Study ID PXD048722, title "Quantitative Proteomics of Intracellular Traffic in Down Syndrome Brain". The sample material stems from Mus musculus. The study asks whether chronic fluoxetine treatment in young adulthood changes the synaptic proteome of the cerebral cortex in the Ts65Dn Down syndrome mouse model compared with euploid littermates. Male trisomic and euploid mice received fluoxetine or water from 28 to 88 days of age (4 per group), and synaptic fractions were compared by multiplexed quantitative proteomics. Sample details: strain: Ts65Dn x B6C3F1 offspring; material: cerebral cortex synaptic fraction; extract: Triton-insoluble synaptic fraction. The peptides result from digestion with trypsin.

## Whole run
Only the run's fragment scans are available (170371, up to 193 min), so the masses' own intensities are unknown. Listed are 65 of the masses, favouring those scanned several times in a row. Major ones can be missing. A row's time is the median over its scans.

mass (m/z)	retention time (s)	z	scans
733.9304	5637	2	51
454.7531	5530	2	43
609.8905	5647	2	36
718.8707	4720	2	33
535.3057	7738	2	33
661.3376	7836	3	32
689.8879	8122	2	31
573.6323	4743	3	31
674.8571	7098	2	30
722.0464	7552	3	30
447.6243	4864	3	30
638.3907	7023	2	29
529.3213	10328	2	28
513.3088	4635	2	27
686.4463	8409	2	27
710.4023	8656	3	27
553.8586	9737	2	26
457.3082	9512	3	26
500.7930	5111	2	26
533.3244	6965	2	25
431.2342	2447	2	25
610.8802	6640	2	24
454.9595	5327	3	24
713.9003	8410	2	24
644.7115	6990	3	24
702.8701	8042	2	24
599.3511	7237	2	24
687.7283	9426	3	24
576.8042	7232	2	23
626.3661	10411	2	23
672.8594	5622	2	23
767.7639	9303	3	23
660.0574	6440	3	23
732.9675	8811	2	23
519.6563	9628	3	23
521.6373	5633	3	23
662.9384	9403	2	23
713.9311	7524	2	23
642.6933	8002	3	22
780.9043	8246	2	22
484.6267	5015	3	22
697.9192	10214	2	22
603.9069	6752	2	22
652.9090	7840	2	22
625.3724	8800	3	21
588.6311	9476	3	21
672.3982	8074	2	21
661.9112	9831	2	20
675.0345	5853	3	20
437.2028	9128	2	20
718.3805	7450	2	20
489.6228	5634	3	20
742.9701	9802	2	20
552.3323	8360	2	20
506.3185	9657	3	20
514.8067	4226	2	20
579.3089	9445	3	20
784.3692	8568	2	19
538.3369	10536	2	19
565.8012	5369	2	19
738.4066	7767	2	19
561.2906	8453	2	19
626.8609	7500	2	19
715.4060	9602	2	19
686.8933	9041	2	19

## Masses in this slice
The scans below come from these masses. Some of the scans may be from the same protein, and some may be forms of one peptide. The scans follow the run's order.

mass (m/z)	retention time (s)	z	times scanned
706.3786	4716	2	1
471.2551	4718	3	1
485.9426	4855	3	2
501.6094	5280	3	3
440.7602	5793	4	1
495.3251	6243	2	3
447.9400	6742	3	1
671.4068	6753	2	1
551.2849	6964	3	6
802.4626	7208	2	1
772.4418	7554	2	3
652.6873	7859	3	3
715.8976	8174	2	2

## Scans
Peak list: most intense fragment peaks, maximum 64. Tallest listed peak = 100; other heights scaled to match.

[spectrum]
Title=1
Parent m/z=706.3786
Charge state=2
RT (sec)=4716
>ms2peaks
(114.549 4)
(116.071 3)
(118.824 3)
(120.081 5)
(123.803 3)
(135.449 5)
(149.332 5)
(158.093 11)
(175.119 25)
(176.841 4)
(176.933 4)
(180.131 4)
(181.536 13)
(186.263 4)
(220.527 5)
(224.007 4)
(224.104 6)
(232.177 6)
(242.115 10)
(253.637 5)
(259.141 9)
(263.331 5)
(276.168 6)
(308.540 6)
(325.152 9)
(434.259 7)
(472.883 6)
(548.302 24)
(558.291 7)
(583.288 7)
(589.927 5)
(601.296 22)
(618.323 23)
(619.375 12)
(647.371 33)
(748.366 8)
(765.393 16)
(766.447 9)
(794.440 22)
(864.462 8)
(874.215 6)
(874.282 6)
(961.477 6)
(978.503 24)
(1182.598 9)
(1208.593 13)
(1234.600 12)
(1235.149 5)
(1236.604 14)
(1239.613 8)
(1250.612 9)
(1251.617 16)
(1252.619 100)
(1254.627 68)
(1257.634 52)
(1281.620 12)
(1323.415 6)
Possible sequences:
#1 [TMTpro]-ENVFPGSTTR [0.99]
Fragment matches: 120.081 = Imm-F, 158.093 = y1-NH3+, 175.119 = y1+, 224.104 = internal PGS-H2O, 242.115 = internal PGS, 259.141 = y2-NH3+, 276.168 = y2+, 434.259 = b1+, 548.302 = b2+, 601.296 = y6-NH3+, 618.323 = y6+, 619.375 = a3+, 647.371 = b3+, 748.366 = y7-NH3+, 765.393 = y7+, 766.447 = a4+, 794.440 = b4+, 864.462 = y8+, 961.477 = y9-NH3+, 978.503 = y9+

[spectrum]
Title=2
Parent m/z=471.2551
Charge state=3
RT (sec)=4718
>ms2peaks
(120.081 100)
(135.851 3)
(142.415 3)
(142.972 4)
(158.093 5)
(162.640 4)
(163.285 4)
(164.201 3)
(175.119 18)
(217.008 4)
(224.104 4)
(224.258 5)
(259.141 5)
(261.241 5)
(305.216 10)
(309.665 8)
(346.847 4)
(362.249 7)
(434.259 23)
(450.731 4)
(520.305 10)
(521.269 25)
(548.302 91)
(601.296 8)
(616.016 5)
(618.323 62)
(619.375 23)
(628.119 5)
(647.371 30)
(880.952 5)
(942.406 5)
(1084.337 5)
The same neutral mass as scan 1, at another charge and at about the same time. Recurring here: scan 1's b1+, b2+, b3+, y1+ and y6+.
Possible sequences:
#1 [TMTpro]-ENVFPGSTTR [0.99]
Fragment matches: 120.081 = Imm-F, 158.093 = y1-NH3+, 175.119 = y1+, 259.141 = y2-NH3+, 305.216 = whole tag, 309.665 = y6++, 434.259 = b1+, 520.305 = a2+, 521.269 = y5+, 548.302 = b2+, 601.296 = y6-NH3+, 618.323 = y6+, 619.375 = a3+, 647.371 = b3+

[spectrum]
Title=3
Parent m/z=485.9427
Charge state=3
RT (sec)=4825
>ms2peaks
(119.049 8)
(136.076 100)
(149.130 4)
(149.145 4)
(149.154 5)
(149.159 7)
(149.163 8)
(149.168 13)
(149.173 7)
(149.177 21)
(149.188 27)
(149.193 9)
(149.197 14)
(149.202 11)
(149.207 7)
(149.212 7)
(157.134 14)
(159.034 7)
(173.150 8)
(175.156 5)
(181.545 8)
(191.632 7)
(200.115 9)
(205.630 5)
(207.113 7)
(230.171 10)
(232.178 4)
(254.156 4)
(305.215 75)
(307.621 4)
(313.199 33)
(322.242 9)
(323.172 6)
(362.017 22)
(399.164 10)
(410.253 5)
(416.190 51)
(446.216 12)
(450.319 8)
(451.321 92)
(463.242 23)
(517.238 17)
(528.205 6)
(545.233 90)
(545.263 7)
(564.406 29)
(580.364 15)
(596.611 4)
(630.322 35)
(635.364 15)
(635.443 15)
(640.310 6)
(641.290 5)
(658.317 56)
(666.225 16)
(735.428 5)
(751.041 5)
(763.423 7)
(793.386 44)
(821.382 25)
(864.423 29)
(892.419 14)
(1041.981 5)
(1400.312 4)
Possible sequences:
#1 RGSDELYAIK[TMTpro] [0.99]
Fragment matches: 136.076 = Imm-Y, 305.215 = whole tag, 399.164 = b4-NH3+, 416.190 = b4+, 451.321 = y1+, 517.238 = a5+, 528.205 = b5-NH3+, 545.233 = b5+, 564.406 = y2+, 630.322 = a6+, 635.443 = y3+, 640.310 = b6-H2O+, 641.290 = b6-NH3+, 658.317 = b6+, 793.386 = a7+, 821.382 = b7+, 864.423 = a8+, 892.419 = b8+

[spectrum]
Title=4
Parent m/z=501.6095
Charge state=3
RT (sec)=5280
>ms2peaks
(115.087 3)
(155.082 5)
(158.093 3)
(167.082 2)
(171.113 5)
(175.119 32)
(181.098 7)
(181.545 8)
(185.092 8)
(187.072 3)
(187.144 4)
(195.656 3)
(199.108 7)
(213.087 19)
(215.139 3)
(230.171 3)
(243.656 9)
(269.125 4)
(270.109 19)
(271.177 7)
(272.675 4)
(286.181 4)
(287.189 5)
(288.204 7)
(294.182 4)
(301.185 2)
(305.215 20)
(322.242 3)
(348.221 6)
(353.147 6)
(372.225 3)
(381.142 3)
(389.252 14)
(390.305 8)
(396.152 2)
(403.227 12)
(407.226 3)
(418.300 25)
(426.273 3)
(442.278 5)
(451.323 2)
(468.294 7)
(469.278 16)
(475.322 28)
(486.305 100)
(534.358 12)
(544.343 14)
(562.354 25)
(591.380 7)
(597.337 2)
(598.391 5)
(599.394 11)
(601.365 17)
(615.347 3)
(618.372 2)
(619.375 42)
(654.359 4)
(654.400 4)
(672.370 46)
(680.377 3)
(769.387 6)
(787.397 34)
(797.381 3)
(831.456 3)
Possible sequences:
#1 [TMTpro]-LGSGPDGEPTIR [0.99]
Fragment matches: 155.082 = internal GP, 158.093 = y1-NH3+, 171.113 = internal PT-CO, 175.119 = y1+, 181.098 = internal PT-H2O, 185.092 = internal PD-CO, 187.072 = internal GE, 187.144 = internal TI-CO, 199.108 = internal PT, 213.087 = internal PD, 215.139 = internal TI, 243.656 = y4++, 270.109 = internal GPD, 271.177 = y2-NH3+, 288.204 = y2+, 305.215 = whole tag, 372.225 = y3-NH3+, 389.252 = y3+, 390.305 = a1+, 418.300 = b1+, 468.294 = y4-H2O+, 469.278 = y4-NH3+, 475.322 = b2+, 486.305 = y4+, 534.358 = a3+, 544.343 = b3-H2O+, 562.354 = b3+, 591.380 = a4+, 597.337 = y5-H2O+, 601.365 = b4-H2O+, 615.347 = y5+, 619.375 = b4+, 654.359 = y6-H2O+, 672.370 = y6+, 769.387 = y7-H2O+, 787.397 = y7+, 831.456 = b6+

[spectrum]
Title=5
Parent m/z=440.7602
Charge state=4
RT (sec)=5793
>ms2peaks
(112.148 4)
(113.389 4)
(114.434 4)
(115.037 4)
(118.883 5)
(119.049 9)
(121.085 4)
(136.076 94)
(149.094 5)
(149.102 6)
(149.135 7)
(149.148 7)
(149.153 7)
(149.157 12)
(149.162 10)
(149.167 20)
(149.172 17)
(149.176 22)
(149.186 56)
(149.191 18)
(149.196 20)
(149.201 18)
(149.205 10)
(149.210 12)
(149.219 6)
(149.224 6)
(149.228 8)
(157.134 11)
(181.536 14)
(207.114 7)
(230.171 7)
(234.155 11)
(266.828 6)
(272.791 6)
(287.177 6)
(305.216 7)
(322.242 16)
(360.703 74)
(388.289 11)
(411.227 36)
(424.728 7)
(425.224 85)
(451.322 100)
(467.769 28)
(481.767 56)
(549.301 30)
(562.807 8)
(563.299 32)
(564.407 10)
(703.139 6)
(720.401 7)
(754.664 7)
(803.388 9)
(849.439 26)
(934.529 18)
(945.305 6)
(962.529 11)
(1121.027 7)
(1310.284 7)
Relative to scan 3, the neutral mass is about 304.21 Da heavier. Shared peaks include scan 3's y1+ and y2+. Moved by the same mass: scan 3's b4+ to 720.401, b5+ to 849.439, b6+ to 962.529.
Possible sequences:
#1 [TMTpro]-RGSDELYAIK[TMTpro] [0.99]
Fragment matches: 136.076 = Imm-Y, 305.216 = whole tag, 360.703 = b4++, 425.224 = b5++, 451.322 = y1+, 481.767 = b6++, 563.299 = b7++, 564.407 = y2+, 720.401 = b4+, 849.439 = b5+, 934.529 = a6+, 962.529 = b6+

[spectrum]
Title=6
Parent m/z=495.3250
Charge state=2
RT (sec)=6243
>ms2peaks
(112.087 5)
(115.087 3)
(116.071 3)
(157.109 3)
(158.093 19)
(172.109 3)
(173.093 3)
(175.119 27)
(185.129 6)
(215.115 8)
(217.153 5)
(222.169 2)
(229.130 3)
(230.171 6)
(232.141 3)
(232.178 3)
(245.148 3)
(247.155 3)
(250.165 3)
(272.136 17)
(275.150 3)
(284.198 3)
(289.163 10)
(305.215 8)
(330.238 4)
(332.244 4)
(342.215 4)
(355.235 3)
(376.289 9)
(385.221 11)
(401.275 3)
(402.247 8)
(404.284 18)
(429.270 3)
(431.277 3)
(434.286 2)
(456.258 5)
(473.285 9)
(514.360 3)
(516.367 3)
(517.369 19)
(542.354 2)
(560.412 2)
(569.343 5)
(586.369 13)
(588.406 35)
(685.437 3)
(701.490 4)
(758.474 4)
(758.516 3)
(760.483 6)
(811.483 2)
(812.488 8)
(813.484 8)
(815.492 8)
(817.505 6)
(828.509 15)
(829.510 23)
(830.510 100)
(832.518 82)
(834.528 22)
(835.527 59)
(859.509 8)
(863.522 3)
Possible sequences:
#1 [TMTpro]-VLALGGR [0.99]
Fragment matches: 112.087 = Imm-R-NH3, 157.109 = y1-H2O+, 158.093 = y1-NH3+, 175.119 = y1+, 215.115 = y2-NH3+, 232.141 = y2+, 272.136 = y3-NH3+, 289.163 = y3+, 305.215 = whole tag, 355.235 = internal LALG, 376.289 = a1+, 385.221 = y4-NH3+, 402.247 = y4+, 404.284 = b1+, 456.258 = y5-NH3+, 473.285 = y5+, 517.369 = b2+, 560.412 = a3+, 569.343 = y6-NH3+, 586.369 = y6+, 588.406 = b3+, 701.490 = b4+, 758.516 = b5+

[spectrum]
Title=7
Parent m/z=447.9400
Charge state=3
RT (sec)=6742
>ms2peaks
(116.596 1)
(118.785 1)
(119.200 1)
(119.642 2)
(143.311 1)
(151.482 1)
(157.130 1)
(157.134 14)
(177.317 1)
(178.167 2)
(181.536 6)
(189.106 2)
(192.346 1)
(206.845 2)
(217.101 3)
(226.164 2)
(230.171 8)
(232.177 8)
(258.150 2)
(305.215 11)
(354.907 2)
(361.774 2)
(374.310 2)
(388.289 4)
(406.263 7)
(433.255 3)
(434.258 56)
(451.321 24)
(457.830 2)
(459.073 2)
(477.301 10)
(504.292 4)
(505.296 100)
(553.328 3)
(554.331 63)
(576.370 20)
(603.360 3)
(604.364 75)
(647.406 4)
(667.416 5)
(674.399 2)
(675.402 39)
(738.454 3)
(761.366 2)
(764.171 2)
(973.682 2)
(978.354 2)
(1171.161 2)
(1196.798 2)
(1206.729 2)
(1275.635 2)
Possible sequences:
#1 [TMTpro]-EAVAICK[TMTpro] [0.99]
Fragment matches: 189.106 = internal IC-CO, 217.101 = internal IC, 226.164 = y1++, 305.215 = whole tag, 406.263 = a1+, 434.258 = b1+, 451.321 = y1+, 477.301 = a2+, 505.296 = b2+, 554.331 = y2+, 576.370 = a3+, 604.364 = b3+, 647.406 = a4+, 667.416 = y3+, 675.402 = b4+, 738.454 = y4+

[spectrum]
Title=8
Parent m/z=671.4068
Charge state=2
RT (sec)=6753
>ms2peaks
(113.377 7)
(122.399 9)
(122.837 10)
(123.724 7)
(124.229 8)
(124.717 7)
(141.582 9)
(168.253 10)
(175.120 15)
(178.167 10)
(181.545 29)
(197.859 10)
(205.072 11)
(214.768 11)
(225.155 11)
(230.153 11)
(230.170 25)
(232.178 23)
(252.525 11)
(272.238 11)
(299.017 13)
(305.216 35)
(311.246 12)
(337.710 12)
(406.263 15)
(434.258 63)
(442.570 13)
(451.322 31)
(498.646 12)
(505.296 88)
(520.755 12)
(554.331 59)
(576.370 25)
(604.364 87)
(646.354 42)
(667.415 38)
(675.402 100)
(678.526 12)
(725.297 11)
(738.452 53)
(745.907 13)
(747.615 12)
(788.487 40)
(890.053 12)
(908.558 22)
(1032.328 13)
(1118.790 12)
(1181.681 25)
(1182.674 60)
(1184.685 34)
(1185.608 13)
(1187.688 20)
The same neutral mass as scan 7, in a different charge state and at about the same time. Shared peaks include that scan's b1+, b2+, b3+, b4+, y1+, y2+, y3+ and y4+.
Possible sequences:
#1 [TMTpro]-EAVAICK[TMTpro] [0.99]
Fragment matches: 305.216 = whole tag, 406.263 = a1+, 434.258 = b1+, 451.322 = y1+, 505.296 = b2+, 554.331 = y2+, 576.370 = a3+, 604.364 = b3+, 667.415 = y3+, 675.402 = b4+, 738.452 = y4+, 788.487 = b5+, 908.558 = y6+

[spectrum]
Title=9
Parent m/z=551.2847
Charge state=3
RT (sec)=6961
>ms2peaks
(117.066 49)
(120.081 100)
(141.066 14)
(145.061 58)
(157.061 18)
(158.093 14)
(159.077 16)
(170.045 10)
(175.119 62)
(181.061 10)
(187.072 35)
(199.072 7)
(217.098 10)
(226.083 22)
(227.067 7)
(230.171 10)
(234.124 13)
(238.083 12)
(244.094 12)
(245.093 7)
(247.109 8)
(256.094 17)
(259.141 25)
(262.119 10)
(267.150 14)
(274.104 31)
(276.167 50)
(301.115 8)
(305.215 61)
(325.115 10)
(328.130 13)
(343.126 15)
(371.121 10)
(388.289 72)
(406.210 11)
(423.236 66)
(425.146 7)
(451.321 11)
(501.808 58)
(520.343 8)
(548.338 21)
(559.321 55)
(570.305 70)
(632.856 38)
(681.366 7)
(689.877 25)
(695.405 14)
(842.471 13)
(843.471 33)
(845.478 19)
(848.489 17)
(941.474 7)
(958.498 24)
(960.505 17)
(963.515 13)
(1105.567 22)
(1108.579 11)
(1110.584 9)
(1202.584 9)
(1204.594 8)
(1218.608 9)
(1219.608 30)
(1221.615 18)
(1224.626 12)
Possible sequences:
#1 SGENFDK[TMTpro]FFTR [0.99]
Fragment matches: 117.066 = a2+, 120.081 = Imm-F, 145.061 = b2+, 158.093 = y1-NH3+, 159.077 = internal GE-CO, 175.119 = y1+, 187.072 = internal GE, 226.083 = internal EN-H2O, 234.124 = internal NF-CO, 244.094 = internal EN, 256.094 = b3-H2O+, 259.141 = y2-NH3+, 262.119 = internal NF, 274.104 = b3+, 276.167 = y2+, 301.115 = internal GEN, 305.215 = whole tag, 371.121 = b4-NH3+, 406.210 = y3-NH3+, 423.236 = y3+, 501.808 = y5++, 520.343 = internal DK[TMTpro]-CO, 548.338 = internal DK[TMTpro], 559.321 = y6++, 570.305 = y4+, 632.856 = y7++, 681.366 = y8-NH3++, 689.877 = y8++, 695.405 = internal FDK[TMTpro], 842.471 = internal FDK[TMTpro]F

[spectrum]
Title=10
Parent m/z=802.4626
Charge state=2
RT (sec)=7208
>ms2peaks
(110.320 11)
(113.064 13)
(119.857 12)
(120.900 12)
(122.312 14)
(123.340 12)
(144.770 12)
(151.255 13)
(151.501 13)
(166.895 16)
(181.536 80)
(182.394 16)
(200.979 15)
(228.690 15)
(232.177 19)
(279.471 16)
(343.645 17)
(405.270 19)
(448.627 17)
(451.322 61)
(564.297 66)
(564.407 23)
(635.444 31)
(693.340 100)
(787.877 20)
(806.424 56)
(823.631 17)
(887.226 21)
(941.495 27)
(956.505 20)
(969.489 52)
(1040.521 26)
Relative to scan 3, this peptide measures about 148.10 Da heavier. The peaks in common include that scan's y1+, y2+ and y3+. Shifted by that mass: scan 3's b4+ to 564.297 (b3+ here), b5+ to 693.340 (b4+ here), b6+ to 806.424 (b5+ here), b7+ to 969.489 (b6+ here), b8+ to 1040.521 (b7+ here).
Possible sequences:
#1 [TMTpro]-GSDELYAIK[TMTpro] [0.99]
Fragment matches: 451.322 = y1+, 564.297 = b3+, 564.407 = y2+, 635.444 = y3+, 693.340 = b4+, 806.424 = b5+, 941.495 = a6+, 969.489 = b6+, 1040.521 = b7+

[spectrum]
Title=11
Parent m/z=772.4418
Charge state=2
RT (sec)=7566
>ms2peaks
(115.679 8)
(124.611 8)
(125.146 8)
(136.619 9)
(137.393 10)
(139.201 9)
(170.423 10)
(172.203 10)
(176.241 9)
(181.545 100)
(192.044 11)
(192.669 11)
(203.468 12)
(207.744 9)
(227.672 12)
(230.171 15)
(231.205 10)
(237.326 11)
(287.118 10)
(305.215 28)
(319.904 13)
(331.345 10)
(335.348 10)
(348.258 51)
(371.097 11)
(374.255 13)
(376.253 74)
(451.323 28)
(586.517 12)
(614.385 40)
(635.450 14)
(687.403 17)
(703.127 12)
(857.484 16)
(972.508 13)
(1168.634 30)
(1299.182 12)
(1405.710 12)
Possible sequences:
#1 [TMTpro]-APVDGWYK[TMTpro] [0.99]
Fragment matches: 305.215 = whole tag, 348.258 = a1+, 376.253 = b1+, 451.323 = y1+, 614.385 = y2+, 687.403 = b4+, 857.484 = y4+, 972.508 = y5+, 1168.634 = y7+

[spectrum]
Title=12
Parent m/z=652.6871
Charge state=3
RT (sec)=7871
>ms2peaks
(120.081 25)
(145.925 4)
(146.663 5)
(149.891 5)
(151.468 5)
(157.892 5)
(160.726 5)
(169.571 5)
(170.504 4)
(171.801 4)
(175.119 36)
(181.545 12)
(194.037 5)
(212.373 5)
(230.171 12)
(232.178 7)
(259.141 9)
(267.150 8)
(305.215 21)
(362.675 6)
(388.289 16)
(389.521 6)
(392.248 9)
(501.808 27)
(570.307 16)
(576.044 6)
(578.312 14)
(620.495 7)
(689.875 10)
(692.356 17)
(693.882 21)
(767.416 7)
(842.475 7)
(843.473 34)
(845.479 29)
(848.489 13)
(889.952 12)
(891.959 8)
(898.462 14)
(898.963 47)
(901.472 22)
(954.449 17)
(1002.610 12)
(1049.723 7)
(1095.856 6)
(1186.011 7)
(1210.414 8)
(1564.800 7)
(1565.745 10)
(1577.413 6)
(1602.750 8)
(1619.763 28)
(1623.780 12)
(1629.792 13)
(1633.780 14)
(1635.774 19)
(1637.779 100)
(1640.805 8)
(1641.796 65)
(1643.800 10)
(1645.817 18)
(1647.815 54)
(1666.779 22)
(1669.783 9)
Compared with scan 9, the neutral mass is about 304.21 Da heavier. Shared peaks include that scan's y1+, y4+, y5++ and y8++. Moved by the same mass: scan 9's b3+ to 578.312.
Possible sequences:
#1 [TMTpro]-SGENFDK[TMTpro]FFTR [0.99]
Fragment matches: 120.081 = Imm-F, 175.119 = y1+, 259.141 = y2-NH3+, 305.215 = whole tag, 392.248 = b1+, 501.808 = y5++, 570.307 = y4+, 578.312 = b3+, 689.875 = y8++, 692.356 = b4+, 693.882 = b7++, 767.416 = b8++, 842.475 = internal FDK[TMTpro]F, 954.449 = b6+, 1002.610 = y5+, 1564.800 = y10+

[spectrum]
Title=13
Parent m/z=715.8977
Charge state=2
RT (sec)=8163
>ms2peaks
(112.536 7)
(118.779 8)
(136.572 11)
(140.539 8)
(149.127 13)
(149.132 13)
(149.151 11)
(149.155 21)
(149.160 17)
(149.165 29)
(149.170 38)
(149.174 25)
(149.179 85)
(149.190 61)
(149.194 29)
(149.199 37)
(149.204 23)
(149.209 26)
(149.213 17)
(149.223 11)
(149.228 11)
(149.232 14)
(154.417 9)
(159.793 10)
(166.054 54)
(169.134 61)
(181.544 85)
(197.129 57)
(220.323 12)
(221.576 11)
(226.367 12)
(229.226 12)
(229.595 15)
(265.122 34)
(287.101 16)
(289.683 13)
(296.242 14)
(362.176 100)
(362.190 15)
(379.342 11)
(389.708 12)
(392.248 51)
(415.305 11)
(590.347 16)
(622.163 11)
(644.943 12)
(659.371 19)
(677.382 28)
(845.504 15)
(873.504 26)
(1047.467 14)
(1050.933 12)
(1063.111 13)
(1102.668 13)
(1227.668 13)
Possible sequences:
#1 [TMTpro]-SPTSPVPVPVM[Oxidation] [0.99]
Fragment matches: 166.054 = y1+, 265.122 = y2+, 362.176 = y3+, 392.248 = b1+, 590.347 = b3+, 659.371 = b4-H2O+, 677.382 = b4+, 845.504 = a6+, 873.504 = b6+

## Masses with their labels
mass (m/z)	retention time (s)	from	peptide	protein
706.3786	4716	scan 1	[TMTpro]-ENVFPGSTTR	Prkcg
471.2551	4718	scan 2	[TMTpro]-ENVFPGSTTR	Prkcg
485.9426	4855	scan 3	RGSDELYAIK[TMTpro]	Prkcg
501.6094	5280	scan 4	[TMTpro]-LGSGPDGEPTIR	Prkcg
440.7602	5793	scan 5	[TMTpro]-RGSDELYAIK[TMTpro]	Prkcg
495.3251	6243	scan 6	[TMTpro]-VLALGGR	Prkcg
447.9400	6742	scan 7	[TMTpro]-EAVAICK[TMTpro]	Prkcg (or a close relative)
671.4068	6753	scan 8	[TMTpro]-EAVAICK[TMTpro]	Prkcg (or a close relative)
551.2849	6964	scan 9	SGENFDK[TMTpro]FFTR	Prkcg
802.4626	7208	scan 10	[TMTpro]-GSDELYAIK[TMTpro]	Prkcg
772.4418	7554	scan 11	[TMTpro]-APVDGWYK[TMTpro]	Prkcg
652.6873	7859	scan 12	[TMTpro]-SGENFDK[TMTpro]FFTR	Prkcg
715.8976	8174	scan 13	[TMTpro]-SPTSPVPVPVM[Oxidation]	Prkcg

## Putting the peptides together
- Scans 1, 2, 3, 4, 5, 6, 7, 8, 9, 10, 11, 12 and 13: 9 peptides of Protein kinase C gamma type (Prkcg, P63318). These scans cover residues 269-276, 371-380, 402-408, 504-513, 581-587, 598-609, 639-649 and 687-697 of its 697 residues. 1 of the peptides could also come from a close relative.